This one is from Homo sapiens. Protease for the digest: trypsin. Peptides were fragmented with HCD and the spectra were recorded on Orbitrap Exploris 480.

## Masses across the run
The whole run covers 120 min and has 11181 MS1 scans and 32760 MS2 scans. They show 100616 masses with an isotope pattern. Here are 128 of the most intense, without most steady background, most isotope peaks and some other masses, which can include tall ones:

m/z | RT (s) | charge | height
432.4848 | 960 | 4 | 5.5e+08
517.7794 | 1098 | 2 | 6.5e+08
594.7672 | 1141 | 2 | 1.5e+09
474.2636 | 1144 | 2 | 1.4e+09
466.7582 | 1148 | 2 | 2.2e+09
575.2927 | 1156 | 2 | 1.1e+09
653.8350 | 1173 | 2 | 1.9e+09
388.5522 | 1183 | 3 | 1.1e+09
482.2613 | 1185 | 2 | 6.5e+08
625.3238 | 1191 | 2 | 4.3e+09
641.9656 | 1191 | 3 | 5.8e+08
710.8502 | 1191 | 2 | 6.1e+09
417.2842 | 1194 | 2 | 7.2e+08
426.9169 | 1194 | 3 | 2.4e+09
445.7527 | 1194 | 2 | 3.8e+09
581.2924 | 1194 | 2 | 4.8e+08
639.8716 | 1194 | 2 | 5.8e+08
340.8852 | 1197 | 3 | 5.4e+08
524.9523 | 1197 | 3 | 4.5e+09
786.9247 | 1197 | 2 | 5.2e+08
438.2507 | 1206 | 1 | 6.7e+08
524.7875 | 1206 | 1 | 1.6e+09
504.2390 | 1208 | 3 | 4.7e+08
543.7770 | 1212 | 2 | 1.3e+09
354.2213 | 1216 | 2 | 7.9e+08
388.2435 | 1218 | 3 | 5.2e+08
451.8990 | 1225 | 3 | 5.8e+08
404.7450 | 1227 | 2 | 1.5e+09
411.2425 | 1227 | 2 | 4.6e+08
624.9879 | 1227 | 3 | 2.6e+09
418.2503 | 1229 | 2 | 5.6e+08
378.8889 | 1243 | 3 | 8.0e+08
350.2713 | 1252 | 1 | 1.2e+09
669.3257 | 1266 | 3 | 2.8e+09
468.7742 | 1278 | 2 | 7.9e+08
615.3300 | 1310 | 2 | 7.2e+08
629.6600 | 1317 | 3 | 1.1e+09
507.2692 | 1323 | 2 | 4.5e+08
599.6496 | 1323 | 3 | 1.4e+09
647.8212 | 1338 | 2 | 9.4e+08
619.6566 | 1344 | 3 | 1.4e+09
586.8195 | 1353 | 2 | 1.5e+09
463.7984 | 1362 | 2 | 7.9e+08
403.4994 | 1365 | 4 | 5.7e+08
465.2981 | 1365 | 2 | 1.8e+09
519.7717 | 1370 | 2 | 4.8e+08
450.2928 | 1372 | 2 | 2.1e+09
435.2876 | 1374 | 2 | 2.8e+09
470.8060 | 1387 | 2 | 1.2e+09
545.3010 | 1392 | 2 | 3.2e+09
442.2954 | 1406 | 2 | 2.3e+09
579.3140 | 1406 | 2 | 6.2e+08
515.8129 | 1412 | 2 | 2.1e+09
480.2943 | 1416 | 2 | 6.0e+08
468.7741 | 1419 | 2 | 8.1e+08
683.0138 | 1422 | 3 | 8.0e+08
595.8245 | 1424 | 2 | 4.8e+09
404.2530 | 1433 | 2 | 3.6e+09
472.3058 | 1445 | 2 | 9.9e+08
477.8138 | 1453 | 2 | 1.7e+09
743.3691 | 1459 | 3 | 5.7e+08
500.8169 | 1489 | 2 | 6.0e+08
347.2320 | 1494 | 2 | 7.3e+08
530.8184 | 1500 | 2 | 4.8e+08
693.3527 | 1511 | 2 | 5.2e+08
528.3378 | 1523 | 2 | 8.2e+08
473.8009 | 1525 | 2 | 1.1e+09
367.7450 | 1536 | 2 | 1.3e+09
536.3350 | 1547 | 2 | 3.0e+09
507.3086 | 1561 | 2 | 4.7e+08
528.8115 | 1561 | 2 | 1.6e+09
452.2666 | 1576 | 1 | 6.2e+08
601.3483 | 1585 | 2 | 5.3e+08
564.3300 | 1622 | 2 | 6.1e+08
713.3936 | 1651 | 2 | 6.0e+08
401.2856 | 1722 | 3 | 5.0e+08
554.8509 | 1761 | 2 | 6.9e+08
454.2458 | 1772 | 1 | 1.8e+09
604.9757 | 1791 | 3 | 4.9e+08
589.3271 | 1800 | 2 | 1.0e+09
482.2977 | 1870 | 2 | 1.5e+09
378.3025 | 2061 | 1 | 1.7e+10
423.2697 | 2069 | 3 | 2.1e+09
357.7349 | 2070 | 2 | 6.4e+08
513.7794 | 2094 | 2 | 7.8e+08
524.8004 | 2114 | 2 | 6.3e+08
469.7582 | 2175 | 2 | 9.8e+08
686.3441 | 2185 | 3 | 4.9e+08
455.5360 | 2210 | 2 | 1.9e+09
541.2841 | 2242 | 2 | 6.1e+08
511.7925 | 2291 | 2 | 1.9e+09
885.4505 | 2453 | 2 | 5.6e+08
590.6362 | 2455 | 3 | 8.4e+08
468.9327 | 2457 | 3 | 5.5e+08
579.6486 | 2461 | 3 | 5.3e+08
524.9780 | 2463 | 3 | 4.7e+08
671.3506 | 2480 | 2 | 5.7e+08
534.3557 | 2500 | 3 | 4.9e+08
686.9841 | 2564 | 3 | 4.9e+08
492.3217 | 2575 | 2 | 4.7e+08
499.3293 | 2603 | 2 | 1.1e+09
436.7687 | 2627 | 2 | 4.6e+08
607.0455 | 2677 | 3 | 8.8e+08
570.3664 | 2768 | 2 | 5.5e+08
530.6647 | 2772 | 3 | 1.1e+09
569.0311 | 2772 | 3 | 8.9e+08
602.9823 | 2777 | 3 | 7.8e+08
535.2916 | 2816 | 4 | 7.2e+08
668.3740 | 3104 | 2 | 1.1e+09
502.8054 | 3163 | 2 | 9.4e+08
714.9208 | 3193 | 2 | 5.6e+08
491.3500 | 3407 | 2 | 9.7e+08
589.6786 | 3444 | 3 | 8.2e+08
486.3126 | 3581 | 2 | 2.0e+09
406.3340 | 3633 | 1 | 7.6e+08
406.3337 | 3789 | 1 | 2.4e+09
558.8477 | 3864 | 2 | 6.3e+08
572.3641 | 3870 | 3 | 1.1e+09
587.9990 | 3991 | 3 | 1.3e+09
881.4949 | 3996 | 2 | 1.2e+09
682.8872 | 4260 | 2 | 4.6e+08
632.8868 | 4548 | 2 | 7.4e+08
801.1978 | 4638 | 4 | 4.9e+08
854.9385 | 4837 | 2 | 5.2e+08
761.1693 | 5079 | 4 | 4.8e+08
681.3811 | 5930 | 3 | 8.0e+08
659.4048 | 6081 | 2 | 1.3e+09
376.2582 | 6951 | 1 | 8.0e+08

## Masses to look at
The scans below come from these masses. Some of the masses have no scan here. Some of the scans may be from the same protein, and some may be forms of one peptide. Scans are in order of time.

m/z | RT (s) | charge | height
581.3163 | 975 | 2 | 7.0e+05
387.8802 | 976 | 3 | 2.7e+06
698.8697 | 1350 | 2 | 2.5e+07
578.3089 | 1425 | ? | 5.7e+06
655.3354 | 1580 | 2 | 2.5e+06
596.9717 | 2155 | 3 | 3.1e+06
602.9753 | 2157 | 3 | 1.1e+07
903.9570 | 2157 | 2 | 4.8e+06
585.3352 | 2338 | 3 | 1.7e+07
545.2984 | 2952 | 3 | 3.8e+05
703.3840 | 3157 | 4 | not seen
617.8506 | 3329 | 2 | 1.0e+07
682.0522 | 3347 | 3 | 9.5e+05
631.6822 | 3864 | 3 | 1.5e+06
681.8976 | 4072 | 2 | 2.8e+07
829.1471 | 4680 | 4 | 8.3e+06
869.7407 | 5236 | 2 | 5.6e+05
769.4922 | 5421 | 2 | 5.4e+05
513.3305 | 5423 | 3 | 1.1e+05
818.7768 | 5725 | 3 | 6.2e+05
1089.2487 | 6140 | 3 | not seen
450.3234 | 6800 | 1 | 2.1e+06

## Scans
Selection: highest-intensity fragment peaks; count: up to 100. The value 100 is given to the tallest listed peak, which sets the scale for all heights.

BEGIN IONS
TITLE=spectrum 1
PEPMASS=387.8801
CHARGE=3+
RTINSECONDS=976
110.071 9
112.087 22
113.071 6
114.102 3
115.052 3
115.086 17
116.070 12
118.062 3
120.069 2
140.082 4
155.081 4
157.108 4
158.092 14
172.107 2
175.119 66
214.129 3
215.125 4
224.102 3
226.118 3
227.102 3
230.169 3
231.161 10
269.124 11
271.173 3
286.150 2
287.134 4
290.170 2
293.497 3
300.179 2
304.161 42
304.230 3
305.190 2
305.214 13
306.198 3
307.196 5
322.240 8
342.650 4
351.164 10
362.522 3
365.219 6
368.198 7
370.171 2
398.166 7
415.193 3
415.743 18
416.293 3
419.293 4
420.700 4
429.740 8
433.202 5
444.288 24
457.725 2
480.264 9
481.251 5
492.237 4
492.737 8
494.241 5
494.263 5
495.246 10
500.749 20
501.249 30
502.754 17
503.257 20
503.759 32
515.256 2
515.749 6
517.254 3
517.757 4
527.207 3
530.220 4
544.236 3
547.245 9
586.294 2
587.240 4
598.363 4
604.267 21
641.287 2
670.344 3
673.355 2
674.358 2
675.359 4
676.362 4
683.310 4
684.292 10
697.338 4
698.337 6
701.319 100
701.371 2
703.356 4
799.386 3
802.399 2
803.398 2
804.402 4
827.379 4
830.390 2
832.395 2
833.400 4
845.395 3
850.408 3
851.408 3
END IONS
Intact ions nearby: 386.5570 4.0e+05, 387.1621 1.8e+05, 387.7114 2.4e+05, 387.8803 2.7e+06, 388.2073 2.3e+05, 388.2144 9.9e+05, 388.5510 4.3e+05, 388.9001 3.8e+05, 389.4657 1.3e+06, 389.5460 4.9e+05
Peak labels:
701.319 → y6
175.119 → y1
304.161 → y2
112.087 → immonium R-NH3
604.267 → y5
158.092 → y1-NH3
305.214 → tag ion
269.124 → internal-PGN
351.164 → y6++
231.161 → b1++
684.292 → y6-NH3
547.245 → y4
429.740 → b5++
398.166 → internal-PGNE
365.219 → b4++
433.202 → y3
494.263 → b6++
287.134 → y2-NH3
598.363 → b3-NH3
155.081 → internal-PG
342.650 → y6-NH3++
530.220 → y4-NH3
157.108 → y1-H2O
683.310 → y6-H2O
587.240 → y5-NH3
415.193 → y3-H2O
271.173 → b2-NH3++
527.207 → internal-PGNEE
286.150 → y2-H2O
Ranking:
1) (+304.21)-RPGNEER (99%)
From: GTPase-activating protein and VPS9 domain-containing protein 1 (GAPVD1, Q14C86)

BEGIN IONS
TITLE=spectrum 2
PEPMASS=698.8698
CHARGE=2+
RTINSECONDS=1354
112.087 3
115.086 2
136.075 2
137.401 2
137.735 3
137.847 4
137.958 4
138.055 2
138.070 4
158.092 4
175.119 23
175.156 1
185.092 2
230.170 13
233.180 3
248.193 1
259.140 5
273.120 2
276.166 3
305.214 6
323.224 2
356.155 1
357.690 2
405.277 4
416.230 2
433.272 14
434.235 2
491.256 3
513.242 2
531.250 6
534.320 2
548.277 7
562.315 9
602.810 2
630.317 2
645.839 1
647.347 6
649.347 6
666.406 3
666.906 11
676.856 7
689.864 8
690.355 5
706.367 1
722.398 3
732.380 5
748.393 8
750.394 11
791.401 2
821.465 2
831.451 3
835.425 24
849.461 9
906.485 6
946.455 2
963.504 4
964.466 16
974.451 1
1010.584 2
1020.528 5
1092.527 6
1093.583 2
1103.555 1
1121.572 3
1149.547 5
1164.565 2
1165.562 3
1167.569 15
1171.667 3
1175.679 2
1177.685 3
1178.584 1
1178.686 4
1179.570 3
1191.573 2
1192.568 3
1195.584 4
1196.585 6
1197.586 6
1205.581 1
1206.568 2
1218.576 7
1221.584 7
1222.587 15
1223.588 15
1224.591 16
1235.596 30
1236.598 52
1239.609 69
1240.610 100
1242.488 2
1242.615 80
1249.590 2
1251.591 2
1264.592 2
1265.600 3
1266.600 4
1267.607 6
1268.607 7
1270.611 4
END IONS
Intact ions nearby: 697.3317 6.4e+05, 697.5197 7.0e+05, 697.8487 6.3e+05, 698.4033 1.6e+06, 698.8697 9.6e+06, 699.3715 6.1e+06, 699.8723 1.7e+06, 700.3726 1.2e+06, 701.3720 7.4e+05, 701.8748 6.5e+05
Peak labels:
835.425 → y9
175.119 → y1
964.466 → y10
433.272 → b1
750.394 → b4
849.461 → b5
562.315 → b2
689.864 → precursor-H2O++
748.393 → y8
548.277 → y6
305.214 → tag ion
649.347 → b3
647.347 → y7
531.250 → y6-NH3
906.485 → b6
1020.528 → b8
690.355 → precursor-NH3++
732.380 → b4-H2O
259.140 → y2-NH3
158.092 → y1-NH3
963.504 → b7
405.277 → a1
276.166 → y2
1121.572 → b9
831.451 → b5-H2O
491.256 → y5
112.087 → immonium R-NH3
722.398 → a4
946.455 → y10-H2O
821.465 → a5
434.235 → y4
630.317 → y7-NH3
534.320 → a2
1093.583 → a9
273.120 → internal-GGGT
1103.555 → b9-H2O
Ranking:
1) (+304.21)-QESTVGGGTTR (99%)
From: Collagen alpha-1(XIV) chain (COL14A1, Q05707)

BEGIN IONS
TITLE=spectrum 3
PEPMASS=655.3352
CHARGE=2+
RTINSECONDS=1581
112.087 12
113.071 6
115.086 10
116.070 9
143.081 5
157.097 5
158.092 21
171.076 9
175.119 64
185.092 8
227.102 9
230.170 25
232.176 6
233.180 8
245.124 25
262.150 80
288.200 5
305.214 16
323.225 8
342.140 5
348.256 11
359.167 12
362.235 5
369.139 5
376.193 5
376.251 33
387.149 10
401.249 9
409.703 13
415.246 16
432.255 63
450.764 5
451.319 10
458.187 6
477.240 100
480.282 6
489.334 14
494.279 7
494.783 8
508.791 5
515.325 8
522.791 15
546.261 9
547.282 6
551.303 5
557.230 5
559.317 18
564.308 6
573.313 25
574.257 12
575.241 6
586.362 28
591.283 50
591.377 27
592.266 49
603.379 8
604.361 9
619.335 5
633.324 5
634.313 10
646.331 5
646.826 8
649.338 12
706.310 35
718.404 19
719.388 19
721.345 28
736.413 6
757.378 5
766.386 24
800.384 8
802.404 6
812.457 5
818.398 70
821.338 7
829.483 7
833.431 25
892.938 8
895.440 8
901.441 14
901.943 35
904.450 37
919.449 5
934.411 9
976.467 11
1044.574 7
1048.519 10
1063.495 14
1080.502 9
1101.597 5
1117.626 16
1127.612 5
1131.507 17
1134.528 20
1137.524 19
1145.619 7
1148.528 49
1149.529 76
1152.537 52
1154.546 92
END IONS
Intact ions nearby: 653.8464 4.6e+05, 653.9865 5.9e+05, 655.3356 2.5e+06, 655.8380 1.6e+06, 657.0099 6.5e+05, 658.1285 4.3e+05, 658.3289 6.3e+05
Peak labels:
477.240 → y4
262.150 → y2
175.119 → y1
591.283 → y5
706.310 → y6
245.124 → y2-NH3
833.431 → b5
158.092 → y1-NH3
719.388 → b4
305.214 → tag ion
112.087 → immonium R-NH3
574.257 → y5-NH3
1048.519 → b7
604.361 → b3
646.826 → precursor-NH3++
646.331 → precursor-H2O++
Ranking:
1) (+304.21)-VEADNNTSR (90%)
From: Chaperonin-containing T-complex member BBS12 (BBS12, Q6ZW61)

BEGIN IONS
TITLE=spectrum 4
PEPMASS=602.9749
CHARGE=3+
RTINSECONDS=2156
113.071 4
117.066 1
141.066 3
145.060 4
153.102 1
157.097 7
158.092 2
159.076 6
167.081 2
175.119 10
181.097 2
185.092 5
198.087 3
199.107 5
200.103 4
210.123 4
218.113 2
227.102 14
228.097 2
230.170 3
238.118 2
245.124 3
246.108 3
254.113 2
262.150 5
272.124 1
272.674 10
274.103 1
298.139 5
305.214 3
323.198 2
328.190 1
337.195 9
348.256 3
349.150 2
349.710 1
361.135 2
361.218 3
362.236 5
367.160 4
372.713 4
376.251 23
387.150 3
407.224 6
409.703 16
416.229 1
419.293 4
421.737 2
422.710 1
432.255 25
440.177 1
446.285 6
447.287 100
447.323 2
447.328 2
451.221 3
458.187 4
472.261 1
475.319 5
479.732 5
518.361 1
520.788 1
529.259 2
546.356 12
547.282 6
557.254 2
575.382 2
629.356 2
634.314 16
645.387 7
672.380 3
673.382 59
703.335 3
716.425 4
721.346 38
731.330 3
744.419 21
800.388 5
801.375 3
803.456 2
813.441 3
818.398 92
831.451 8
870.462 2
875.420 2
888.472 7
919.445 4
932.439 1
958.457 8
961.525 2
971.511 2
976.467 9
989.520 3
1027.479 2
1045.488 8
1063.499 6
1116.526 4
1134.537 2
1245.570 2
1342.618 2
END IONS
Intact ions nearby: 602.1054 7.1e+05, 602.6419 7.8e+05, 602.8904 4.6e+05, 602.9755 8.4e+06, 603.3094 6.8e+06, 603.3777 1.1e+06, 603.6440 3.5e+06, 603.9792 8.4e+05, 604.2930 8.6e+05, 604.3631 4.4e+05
Peak labels:
447.287 → b2
818.398 → y8
673.382 → b4
721.346 → y7
432.255 → y4
376.251 → b1
744.419 → b5
409.703 → y8++
634.314 → y6
227.102 → internal-PE
175.119 → y1
976.467 → y10
958.457 → y10-H2O
1045.488 → y11-H2O
831.451 → b6
645.387 → a4
888.472 → b7
157.097 → internal-PS-CO
159.076 → internal-AS
1063.499 → y11
547.282 → y5
800.388 → y8-H2O
199.107 → internal-TP
479.732 → y10-H2O++
185.092 → internal-PS
298.139 → internal-APE
262.150 → y2
919.445 → y9
1116.526 → y12-H2O
458.187 → internal-PSSDA
419.293 → a2
145.060 → internal-SG
716.425 → a5
801.375 → y8-NH3
387.150 → internal-PSSD
989.520 → b8
451.221 → y9-H2O++
246.108 → internal-SGT
245.124 → y2-NH3
305.214 → tag ion
348.256 → a1
361.218 → y3
141.066 → internal-AS-H2O
703.335 → y7-H2O
813.441 → b6-H2O
254.113 → internal-PSS-H2O
181.097 → internal-TP-H2O
1134.537 → y12
870.462 → b7-H2O
228.097 → internal-SGT-H2O
167.081 → internal-PS-H2O
557.254 → internal-PSSDAV
1245.570 → y13-H2O
961.525 → a8
361.135 → internal-SSDA
158.092 → y1-NH3
803.456 → a6
1342.618 → y14-H2O
971.511 → b8-H2O
272.124 → internal-PSS
274.103 → internal-SDA
117.066 → internal-SG-CO
Ranking:
1) (+304.21)-AAPEASGTPSSDAVSR (99%)
From: Coronin-1A (CORO1A, P31146)

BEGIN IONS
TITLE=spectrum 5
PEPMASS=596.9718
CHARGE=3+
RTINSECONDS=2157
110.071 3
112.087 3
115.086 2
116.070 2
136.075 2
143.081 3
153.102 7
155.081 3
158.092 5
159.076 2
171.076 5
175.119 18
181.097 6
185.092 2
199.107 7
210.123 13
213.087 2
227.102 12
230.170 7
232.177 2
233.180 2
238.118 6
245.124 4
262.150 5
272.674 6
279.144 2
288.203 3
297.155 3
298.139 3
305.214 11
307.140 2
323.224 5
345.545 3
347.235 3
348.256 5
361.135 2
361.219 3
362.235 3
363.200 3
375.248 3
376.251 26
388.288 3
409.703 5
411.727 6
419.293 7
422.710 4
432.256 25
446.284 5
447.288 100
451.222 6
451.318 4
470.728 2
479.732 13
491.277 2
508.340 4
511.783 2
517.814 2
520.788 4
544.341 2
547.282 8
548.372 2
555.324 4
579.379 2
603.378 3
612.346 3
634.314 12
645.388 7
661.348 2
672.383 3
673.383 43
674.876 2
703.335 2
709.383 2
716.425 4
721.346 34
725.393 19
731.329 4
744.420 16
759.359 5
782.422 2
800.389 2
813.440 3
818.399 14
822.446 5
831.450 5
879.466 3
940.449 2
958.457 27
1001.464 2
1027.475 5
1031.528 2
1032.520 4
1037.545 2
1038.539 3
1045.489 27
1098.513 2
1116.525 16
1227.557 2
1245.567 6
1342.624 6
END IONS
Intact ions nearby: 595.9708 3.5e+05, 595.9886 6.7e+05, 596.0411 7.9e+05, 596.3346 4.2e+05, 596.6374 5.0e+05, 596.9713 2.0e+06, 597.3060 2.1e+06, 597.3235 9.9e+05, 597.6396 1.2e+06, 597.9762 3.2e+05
Relative to scan 4, the neutral mass is about 18.01 Da lighter. Shared peaks include scan 4's y2, y3, y4, y5, y6, y7, y8 and y8++. Shifted by that mass: scan 4's y10 to 958.457, y11 to 1045.489, y12 to 1116.525.
Peak labels:
447.288 → b2
673.383 → b4
721.346 → y7
1045.489 → y11
958.457 → y10
376.251 → b1
432.256 → y4
175.119 → y1
1116.525 → y12
744.420 → b5
818.399 → y8
479.732 → y10++
227.102 → internal-PE
634.314 → y6
305.214 → tag ion
547.282 → y5
199.107 → internal-PE-CO
419.293 → a2
645.388 → a4
153.102 → internal-T(-18.01)P-CO
1342.624 → y14
238.118 → internal-GT(-18.01)P
181.097 → internal-T(-18.01)P
1245.567 → y13
451.222 → y9++
1027.475 → y11-H2O
409.703 → y8++
348.256 → a1
262.150 → y2
158.092 → y1-NH3
831.450 → b6
245.124 → y2-NH3
716.425 → a5
361.219 → y3
298.139 → internal-APE
813.440 → b6-H2O
112.087 → immonium R-NH3
159.076 → internal-AS
1098.513 → y12-H2O
703.335 → y7-H2O
470.728 → y10-H2O++
800.389 → y8-H2O
361.135 → internal-SSDA
1227.557 → y13-H2O
544.341 → b3
940.449 → y10-H2O
185.092 → internal-PS
Ranking:
1) (+304.21)-AAPEASGT(-18.01)PSSDAVSR (90%)
From: Coronin-1A (CORO1A, P31146)

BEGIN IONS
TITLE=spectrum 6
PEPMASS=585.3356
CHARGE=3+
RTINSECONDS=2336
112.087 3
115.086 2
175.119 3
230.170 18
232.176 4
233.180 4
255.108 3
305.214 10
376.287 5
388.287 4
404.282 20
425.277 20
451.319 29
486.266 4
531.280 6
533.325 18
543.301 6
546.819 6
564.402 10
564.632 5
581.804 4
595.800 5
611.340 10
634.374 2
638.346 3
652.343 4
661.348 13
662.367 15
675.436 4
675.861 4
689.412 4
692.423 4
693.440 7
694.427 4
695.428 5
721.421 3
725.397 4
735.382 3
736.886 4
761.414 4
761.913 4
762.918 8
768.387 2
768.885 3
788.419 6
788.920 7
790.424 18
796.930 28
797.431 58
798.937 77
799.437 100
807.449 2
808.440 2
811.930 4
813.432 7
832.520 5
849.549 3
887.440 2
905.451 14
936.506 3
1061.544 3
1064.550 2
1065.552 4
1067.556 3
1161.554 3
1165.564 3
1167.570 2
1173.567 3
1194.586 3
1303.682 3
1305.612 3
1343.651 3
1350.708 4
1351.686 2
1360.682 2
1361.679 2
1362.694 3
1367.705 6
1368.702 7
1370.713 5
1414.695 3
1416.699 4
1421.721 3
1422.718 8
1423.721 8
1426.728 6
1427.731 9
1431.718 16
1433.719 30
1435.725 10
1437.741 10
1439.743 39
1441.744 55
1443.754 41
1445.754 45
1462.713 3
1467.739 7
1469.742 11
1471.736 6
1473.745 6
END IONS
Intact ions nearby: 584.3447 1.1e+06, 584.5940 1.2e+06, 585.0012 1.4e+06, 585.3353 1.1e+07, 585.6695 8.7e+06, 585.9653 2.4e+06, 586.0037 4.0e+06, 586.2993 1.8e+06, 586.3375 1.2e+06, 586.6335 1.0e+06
Peak labels:
451.319 → y1
425.277 → y4++
404.282 → b1
790.424 → b4
533.325 → b2
662.367 → b3
905.451 → b5
305.214 → tag ion
611.340 → y7++
564.402 → y2
693.440 → y3
546.819 → y6++
531.280 → b6++
595.800 → b7++
376.287 → a1
832.520 → y4-NH3
1350.708 → y8
652.343 → b8++
675.861 → y8++
675.436 → y3-H2O
1303.682 → b8
849.549 → y4
1173.567 → b7-NH3
112.087 → immonium R-NH3
1061.544 → b6
887.440 → b5-H2O
634.374 → a3
Ranking:
1) (+304.21)-VEEQDREIK(+304.21) (99%)
From: Collagen alpha-1(XIV) chain (COL14A1, Q05707)

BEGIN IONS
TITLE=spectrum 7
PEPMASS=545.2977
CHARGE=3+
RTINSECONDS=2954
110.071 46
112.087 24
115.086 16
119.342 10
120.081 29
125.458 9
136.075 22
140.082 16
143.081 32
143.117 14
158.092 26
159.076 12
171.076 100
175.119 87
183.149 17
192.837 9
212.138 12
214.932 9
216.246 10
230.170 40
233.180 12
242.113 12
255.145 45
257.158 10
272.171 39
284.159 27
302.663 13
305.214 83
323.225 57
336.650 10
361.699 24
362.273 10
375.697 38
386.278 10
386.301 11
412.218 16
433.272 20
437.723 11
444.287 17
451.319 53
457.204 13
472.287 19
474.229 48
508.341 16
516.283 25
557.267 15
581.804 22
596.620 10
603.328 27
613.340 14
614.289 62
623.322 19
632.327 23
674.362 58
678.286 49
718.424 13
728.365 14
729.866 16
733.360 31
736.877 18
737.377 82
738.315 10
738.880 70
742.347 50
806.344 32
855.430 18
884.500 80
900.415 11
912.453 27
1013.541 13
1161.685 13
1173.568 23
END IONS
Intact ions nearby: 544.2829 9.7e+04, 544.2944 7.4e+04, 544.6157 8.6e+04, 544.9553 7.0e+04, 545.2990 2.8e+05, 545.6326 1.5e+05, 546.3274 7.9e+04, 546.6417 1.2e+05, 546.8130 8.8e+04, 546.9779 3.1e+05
Peak labels:
175.119 → y1
305.214 → tag ion
884.500 → y8
674.362 → y6
255.145 → y2-NH3
272.171 → y2
375.697 → b3++
733.360 → b3-NH3
603.328 → y5
158.092 → y1-NH3
516.283 → b6++
112.087 → immonium R-NH3
632.327 → b8++
1173.568 → y10
581.804 → b7++
472.287 → y4
623.322 → b8-H2O++
613.340 → internal-PIAMTV
1013.541 → y9
302.663 → b2-NH3++
Ranking:
1) (+304.21)-RC(+57.02)EPIAMTVPR (99%)
From: Coronin-1A (CORO1A, P31146)

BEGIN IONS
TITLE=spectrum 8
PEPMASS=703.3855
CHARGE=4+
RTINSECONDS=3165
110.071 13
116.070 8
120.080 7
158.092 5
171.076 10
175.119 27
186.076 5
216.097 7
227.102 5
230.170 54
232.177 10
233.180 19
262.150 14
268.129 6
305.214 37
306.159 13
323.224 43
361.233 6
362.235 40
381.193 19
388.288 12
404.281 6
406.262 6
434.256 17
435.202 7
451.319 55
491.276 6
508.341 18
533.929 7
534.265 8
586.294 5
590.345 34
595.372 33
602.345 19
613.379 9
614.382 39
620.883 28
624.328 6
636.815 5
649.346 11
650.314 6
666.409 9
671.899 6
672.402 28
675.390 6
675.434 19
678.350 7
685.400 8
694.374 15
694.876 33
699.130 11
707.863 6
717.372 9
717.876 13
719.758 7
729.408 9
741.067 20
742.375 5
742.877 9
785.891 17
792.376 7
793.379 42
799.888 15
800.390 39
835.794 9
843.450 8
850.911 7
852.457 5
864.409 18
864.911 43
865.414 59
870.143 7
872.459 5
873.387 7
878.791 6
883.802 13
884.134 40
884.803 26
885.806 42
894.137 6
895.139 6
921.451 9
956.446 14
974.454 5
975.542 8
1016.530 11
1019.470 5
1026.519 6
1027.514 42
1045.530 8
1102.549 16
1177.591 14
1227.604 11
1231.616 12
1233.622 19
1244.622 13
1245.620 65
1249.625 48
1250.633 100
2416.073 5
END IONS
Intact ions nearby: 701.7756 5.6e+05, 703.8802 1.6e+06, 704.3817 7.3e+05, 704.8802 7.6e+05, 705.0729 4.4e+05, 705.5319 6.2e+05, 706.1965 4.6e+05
Peak labels: no ion series assigned
Ranking: no reliable match

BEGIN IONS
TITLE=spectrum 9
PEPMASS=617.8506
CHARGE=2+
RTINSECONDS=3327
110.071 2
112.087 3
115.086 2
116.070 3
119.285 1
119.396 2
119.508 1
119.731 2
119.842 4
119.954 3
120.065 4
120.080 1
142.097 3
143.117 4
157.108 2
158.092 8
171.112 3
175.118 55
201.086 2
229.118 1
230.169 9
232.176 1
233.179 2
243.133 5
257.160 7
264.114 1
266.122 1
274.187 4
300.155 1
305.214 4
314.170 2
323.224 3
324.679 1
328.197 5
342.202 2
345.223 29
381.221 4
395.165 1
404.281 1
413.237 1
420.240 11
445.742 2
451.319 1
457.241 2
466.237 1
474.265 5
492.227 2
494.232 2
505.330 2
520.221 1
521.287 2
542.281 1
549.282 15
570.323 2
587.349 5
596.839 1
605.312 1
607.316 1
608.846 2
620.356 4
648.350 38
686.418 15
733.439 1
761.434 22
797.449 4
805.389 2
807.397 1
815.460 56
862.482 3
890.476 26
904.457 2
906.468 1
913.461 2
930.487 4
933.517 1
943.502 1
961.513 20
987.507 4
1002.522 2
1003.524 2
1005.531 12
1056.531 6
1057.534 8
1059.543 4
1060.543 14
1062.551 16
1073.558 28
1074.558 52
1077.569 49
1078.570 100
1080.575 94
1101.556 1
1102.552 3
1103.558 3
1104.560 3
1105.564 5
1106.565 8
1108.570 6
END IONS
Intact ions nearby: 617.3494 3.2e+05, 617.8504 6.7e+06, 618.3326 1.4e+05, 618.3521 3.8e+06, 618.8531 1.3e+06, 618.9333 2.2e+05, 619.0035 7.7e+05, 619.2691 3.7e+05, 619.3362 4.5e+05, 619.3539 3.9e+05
Peak labels:
815.460 → y7
175.118 → y1
648.350 → b3
345.223 → y3
890.476 → b5
761.434 → b4
961.513 → b6
686.418 → y6
549.282 → b2
420.240 → b1
158.092 → y1-NH3
257.160 → y2-NH3
587.349 → y5
474.265 → y4
328.197 → y3-NH3
620.356 → a3
305.214 → tag ion
797.449 → y7-H2O
274.187 → y2
112.087 → immonium R-NH3
862.482 → a5
521.287 → a2
314.170 → internal-IEA
457.241 → y4-NH3
608.846 → precursor-H2O++
342.202 → internal-EVI
157.108 → y1-H2O
570.323 → y5-NH3
933.517 → a6
733.439 → a4
413.237 → internal-VIEA
300.155 → internal-EAV
943.502 → b6-H2O
Ranking:
1) (+304.21)-DEVIEAVR (99%)
From: Collagen alpha-1(XIV) chain (COL14A1, Q05707)

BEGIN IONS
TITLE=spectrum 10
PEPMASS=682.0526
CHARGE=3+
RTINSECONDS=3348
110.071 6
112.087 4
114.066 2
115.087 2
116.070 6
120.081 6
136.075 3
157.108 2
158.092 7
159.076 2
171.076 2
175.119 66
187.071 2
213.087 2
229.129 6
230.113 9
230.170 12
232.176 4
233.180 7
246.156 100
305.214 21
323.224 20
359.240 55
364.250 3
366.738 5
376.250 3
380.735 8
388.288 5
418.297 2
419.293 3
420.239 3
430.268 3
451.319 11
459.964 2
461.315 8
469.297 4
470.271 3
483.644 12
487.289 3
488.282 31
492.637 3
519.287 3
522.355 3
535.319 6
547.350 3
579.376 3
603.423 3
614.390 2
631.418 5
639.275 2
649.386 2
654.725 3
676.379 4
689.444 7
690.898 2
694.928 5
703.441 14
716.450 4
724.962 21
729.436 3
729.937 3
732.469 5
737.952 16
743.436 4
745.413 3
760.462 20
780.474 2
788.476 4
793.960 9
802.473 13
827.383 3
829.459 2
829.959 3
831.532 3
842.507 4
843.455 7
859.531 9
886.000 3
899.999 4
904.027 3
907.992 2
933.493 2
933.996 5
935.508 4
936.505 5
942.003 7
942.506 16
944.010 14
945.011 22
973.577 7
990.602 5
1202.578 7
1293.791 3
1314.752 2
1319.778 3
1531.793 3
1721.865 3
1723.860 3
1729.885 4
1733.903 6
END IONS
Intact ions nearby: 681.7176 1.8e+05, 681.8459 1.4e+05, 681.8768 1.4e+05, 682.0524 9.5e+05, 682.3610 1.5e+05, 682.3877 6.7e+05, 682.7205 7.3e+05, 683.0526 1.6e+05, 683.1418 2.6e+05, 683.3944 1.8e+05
Peak labels:
246.156 → y2
175.119 → y1
359.240 → y3
488.282 → y4
305.214 → tag ion
760.462 → b4
703.441 → b7++
859.531 → b5
461.315 → b1
380.735 → b4++
158.092 → y1-NH3
843.455 → b9++
973.577 → b6
229.129 → y2-NH3
732.469 → a4
694.928 → b7-NH3++
631.418 → b3
676.379 → precursor-NH3+++
112.087 → immonium R-NH3
743.436 → b4-NH3
842.507 → b5-NH3
899.999 → b10++
487.289 → b6++
603.423 → a3
547.350 → internal-NK(+304.21)
831.532 → a5
470.271 → y4-H2O
430.268 → b5++
827.383 → internal-NK(+304.21)C(+47.98)E
157.108 → y1-H2O
614.390 → b3-NH3
639.275 → y5
Ranking:
1) (+304.21)-RGLEVNK(+304.21)C(+47.98)EIAR (90%)
From: Coronin-1A (CORO1A, P31146)

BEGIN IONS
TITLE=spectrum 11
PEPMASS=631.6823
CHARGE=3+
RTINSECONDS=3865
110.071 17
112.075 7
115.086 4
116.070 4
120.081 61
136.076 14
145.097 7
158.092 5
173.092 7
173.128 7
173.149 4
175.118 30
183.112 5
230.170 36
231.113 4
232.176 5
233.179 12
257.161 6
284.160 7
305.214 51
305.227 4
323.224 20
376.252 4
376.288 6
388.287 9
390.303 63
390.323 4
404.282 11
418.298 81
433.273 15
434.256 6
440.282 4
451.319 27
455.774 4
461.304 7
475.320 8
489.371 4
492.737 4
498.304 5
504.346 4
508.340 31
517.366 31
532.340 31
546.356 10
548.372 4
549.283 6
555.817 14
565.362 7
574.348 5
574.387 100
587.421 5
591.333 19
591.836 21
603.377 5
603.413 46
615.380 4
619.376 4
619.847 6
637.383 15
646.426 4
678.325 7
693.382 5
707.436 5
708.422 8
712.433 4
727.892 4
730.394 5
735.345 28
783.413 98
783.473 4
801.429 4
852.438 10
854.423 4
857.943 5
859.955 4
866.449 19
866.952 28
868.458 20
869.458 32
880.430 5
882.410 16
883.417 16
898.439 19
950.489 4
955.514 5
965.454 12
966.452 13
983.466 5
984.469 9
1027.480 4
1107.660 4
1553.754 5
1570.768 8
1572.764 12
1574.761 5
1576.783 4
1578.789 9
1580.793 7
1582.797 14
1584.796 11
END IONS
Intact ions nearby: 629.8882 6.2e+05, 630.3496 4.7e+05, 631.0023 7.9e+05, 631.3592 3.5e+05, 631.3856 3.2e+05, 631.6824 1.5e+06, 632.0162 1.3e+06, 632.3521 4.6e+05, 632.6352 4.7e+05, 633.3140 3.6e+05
Peak labels:
783.413 → y7
120.081 → immonium F
305.214 → tag ion
175.118 → y1
898.439 → y8
555.817 → b4++
434.256 → b1
257.161 → y2-NH3
619.847 → b6++
730.394 → y10++
880.430 → y8-H2O
158.092 → y1-NH3
498.304 → b3++
693.382 → b7++
1027.480 → y9
727.892 → b8-H2O++
801.429 → b9-H2O++
Ranking:
1) (+304.21)-EK(+304.21)EDGAFSFVR (99%)
From: Sorting nexin-17 (SNX17, Q15036)

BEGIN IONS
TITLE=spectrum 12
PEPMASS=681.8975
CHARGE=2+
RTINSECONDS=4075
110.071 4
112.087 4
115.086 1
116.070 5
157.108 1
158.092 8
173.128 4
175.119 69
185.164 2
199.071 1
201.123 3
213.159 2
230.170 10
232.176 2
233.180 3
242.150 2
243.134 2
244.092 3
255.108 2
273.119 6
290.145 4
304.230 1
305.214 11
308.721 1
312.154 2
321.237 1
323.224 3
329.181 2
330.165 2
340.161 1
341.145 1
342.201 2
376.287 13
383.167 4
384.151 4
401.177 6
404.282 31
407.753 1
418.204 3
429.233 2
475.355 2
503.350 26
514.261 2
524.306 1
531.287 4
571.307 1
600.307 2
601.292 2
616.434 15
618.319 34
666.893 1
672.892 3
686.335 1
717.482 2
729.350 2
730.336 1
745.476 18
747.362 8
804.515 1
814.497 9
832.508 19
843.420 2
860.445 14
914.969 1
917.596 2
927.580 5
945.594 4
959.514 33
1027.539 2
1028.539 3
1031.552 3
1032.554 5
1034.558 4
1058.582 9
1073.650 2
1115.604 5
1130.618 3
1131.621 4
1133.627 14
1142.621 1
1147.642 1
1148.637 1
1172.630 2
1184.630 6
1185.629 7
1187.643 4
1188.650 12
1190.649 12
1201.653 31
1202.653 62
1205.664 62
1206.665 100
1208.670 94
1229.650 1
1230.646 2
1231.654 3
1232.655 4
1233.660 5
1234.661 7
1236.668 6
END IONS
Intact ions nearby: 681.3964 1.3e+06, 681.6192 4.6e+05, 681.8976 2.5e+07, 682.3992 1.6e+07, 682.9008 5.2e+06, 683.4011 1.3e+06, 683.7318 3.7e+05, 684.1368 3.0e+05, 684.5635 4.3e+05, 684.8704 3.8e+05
Peak labels:
175.119 → y1
618.319 → y5
959.514 → y8
404.282 → b1
503.350 → b2
832.508 → b5
745.476 → b4
616.434 → b3
860.445 → y7
376.287 → a1
305.214 → tag ion
814.497 → b5-H2O
158.092 → y1-NH3
747.362 → y6
401.177 → y3-NH3
273.119 → y2-NH3
927.580 → b6-H2O
290.145 → y2
112.087 → immonium R-NH3
945.594 → b6
531.287 → y4
418.204 → y3
672.892 → precursor-H2O++
514.261 → y4-NH3
601.292 → y5-NH3
1073.650 → b7
312.154 → internal-IES-H2O
330.165 → internal-IES
600.307 → y5-H2O
429.233 → internal-VIES
475.355 → a2
342.201 → internal-VIE
717.482 → a4
843.420 → y7-NH3
329.181 → internal-SLQ
917.596 → a6
729.350 → y6-H2O
804.515 → a5
157.108 → y1-H2O
730.336 → y6-NH3
Ranking:
1) (+304.21)-VVIESLQDR (99%)
From: Collagen alpha-1(XIV) chain (COL14A1, Q05707)

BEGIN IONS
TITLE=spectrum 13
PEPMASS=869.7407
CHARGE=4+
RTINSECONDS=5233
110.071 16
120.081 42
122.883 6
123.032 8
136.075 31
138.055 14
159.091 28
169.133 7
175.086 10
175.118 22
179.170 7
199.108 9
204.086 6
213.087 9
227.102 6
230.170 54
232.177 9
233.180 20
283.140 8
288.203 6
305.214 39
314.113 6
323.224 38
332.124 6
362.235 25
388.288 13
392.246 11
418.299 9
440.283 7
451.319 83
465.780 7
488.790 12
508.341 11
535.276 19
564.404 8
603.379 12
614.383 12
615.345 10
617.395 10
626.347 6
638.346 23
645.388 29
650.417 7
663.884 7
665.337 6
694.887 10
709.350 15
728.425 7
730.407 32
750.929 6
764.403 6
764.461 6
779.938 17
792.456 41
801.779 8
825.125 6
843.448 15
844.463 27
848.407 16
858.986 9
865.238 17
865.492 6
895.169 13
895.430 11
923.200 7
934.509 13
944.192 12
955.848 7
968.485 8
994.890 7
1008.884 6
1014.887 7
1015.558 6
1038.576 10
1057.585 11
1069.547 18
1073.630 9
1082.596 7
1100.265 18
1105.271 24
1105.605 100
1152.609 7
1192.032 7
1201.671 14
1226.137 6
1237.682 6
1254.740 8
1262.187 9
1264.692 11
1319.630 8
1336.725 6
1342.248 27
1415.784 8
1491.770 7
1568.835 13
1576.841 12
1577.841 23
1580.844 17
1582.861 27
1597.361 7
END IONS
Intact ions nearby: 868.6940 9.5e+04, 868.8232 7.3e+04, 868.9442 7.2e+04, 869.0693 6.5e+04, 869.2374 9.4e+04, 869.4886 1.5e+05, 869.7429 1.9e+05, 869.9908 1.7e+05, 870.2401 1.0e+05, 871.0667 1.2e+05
Peak labels: no ion series assigned
Ranking: unidentified

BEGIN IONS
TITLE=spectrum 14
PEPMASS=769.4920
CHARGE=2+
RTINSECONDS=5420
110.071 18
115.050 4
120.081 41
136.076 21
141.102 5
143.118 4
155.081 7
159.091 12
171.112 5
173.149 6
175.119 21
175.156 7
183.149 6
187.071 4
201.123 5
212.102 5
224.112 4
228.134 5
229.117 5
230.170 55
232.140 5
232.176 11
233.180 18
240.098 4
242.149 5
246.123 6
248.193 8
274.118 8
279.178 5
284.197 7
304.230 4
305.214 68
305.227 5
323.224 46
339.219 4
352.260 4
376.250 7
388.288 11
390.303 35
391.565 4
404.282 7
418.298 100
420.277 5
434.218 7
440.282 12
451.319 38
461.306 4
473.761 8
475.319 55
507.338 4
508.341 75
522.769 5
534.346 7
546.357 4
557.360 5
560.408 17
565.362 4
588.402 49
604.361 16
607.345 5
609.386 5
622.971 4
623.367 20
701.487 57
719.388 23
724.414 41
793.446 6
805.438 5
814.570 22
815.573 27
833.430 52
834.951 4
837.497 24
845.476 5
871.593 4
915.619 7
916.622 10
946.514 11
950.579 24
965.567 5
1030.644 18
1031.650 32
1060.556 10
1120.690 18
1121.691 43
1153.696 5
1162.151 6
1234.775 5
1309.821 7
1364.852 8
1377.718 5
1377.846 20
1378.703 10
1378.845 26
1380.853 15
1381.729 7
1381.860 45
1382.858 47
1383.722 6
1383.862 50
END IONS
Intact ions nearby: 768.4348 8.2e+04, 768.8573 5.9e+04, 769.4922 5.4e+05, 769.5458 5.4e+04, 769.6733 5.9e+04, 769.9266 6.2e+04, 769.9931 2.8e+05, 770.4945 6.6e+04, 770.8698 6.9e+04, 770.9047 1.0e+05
Peak labels:
418.298 → b1
508.341 → y2
305.214 → tag ion
701.487 → b4
475.319 → b2
588.402 → b3
724.414 → y4
451.319 → y1
390.303 → a1
950.579 → y6
837.497 → y5
814.570 → b5
623.367 → y3
1120.690 → y8
1030.644 → b7
560.408 → a3
915.619 → b6
284.197 → internal-GIL
Ranking:
1) (+304.21)-IGILITDGK(+304.21) (99%)
From: Collagen alpha-1(XIV) chain (COL14A1, Q05707)

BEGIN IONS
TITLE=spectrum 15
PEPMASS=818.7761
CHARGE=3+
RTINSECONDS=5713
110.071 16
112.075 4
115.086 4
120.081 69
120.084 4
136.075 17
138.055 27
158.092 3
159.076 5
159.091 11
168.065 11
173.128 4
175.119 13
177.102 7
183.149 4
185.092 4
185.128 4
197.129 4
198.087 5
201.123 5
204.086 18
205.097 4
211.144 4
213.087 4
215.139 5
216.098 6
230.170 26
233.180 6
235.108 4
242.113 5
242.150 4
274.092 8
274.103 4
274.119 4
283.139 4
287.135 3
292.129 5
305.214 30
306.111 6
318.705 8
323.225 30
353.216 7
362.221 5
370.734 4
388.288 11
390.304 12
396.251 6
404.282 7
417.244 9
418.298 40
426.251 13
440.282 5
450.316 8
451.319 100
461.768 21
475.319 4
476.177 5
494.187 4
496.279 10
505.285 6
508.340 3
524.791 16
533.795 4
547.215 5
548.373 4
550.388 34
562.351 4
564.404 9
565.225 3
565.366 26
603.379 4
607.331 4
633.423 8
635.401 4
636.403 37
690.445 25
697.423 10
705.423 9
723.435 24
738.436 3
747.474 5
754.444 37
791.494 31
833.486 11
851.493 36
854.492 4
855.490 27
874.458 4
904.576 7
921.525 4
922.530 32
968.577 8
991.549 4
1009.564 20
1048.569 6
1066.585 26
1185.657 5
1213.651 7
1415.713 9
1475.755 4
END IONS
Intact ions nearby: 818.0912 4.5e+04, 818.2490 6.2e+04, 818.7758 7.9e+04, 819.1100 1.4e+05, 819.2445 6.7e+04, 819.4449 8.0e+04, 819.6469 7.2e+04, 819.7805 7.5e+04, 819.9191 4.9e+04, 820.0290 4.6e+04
Peak labels:
451.319 → y1
120.081 → immonium F
418.298 → b1
636.403 → b3
754.444 → y4
851.493 → b5
550.388 → y2
922.530 → b6
791.494 → y5-CH4SO
305.214 → tag ion
855.490 → y5
1066.585 → b8
565.366 → b2
690.445 → y4-CH4SO
723.435 → b4
1009.564 → b7
390.304 → a1
833.486 → b5-H2O
697.423 → y3
1415.713 → b11
705.423 → b4-H2O
633.423 → y3-CH4SO
968.577 → y6
904.576 → y6-CH4SO
177.102 → internal-GF-CO
1213.651 → b9
216.098 → internal-SQ
1048.569 → b8-H2O
306.111 → internal-TGM(+15.99)
159.076 → internal-AS
292.129 → internal-SGF
198.087 → internal-SQ-H2O
1185.657 → a9
215.139 → internal-LT
274.103 → internal-SDA
235.108 → internal-FS
274.119 → internal-SGF-H2O
197.129 → internal-LT-H2O
185.128 → internal-AL
205.097 → internal-GF
991.549 → b7-H2O
287.135 → internal-ASQ
Ranking:
1) (+304.21)-IFASQASGFSDALTGM(+15.99)VK(+304.21) (99%)
From: Collagen alpha-1(XIV) chain (COL14A1, Q05707)

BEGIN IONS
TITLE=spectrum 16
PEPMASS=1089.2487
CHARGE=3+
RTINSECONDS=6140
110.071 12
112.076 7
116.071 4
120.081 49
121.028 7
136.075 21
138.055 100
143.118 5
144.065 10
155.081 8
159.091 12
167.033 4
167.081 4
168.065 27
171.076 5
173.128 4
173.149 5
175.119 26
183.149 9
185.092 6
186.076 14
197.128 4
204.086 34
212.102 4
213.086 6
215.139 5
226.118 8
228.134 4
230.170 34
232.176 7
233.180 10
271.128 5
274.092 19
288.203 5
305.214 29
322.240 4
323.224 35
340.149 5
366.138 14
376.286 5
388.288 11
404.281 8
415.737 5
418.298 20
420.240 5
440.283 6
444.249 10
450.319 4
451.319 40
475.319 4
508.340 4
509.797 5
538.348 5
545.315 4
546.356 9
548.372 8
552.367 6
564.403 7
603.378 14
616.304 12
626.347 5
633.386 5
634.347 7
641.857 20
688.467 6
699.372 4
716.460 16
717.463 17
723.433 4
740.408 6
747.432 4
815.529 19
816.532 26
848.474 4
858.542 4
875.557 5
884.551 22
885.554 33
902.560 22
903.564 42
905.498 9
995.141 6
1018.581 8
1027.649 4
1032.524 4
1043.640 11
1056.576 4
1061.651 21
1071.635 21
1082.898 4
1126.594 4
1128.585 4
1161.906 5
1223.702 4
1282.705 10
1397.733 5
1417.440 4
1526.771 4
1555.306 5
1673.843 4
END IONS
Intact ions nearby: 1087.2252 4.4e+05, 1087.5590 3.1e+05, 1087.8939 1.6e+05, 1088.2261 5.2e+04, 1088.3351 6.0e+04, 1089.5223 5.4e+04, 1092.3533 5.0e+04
Peak labels:
120.081 → immonium F
305.214 → tag ion
175.119 → y1
136.075 → immonium Y
641.857 → y9++
616.304 → y6
1282.705 → y9
905.498 → b7
1018.581 → b8
634.347 → b4
1397.733 → y10
848.474 → b6
1526.771 → y11
699.372 → y10++
1032.524 → y15++
747.432 → b5
1673.843 → y12
Ranking:
1) (+304.21)-GGNTLTGLALNYIFEN(+0.98)SFK(+304.21)PEAGSR (98%)
From: Collagen alpha-1(XIV) chain (COL14A1, Q05707)

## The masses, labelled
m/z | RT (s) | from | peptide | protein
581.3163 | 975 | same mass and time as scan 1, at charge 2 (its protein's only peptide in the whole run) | (+304.21)-RPGNEER | GAPVD1 (rests on one peptide)
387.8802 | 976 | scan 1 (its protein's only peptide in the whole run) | (+304.21)-RPGNEER | GAPVD1 (rests on one peptide)
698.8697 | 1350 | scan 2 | (+304.21)-QESTVGGGTTR | COL14A1
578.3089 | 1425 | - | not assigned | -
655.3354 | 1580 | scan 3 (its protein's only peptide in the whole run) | (+304.21)-VEADNNTSR | BBS12 (rests on one peptide)
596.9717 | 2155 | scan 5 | (+304.21)-AAPEASGT(-18.01)PSSDAVSR | CORO1A
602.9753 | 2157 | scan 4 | (+304.21)-AAPEASGTPSSDAVSR | CORO1A
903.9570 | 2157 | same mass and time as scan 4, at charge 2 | (+304.21)-AAPEASGTPSSDAVSR | CORO1A
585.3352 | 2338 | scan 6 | (+304.21)-VEEQDREIK(+304.21) | COL14A1
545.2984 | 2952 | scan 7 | (+304.21)-RC(+57.02)EPIAMTVPR | CORO1A
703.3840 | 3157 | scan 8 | not assigned | -
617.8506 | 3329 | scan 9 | (+304.21)-DEVIEAVR | COL14A1
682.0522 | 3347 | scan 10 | (+304.21)-RGLEVNK(+304.21)C(+47.98)EIAR | CORO1A
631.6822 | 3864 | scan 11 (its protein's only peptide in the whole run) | (+304.21)-EK(+304.21)EDGAFSFVR | SNX17 (rests on one peptide)
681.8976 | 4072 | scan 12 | (+304.21)-VVIESLQDR | COL14A1
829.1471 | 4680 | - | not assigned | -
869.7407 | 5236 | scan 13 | not assigned | -
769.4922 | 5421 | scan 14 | (+304.21)-IGILITDGK(+304.21) | COL14A1
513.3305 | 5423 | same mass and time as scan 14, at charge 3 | (+304.21)-IGILITDGK(+304.21) | COL14A1
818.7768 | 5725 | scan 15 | (+304.21)-IFASQASGFSDALTGM(+15.99)VK(+304.21) | COL14A1
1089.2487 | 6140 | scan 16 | (+304.21)-GGNTLTGLALNYIFEN(+0.98)SFK(+304.21)PEAGSR | COL14A1
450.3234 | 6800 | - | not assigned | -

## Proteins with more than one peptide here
- Scans 2, 6, 9, 12, 14, 15 and 16: 7 peptides of Collagen alpha-1(XIV) chain (COL14A1, Q05707). These scans cover residues 219-226, 232-256, 262-270, 338-346, 899-916, 950-958 and 961-971 of its 1796 residues.
- Scans 4, 5, 7 and 10: 3 peptides of Coronin-1A (CORO1A, P31146). These scans cover residues 325-336, 344-354 and 417-432 of its 461 residues.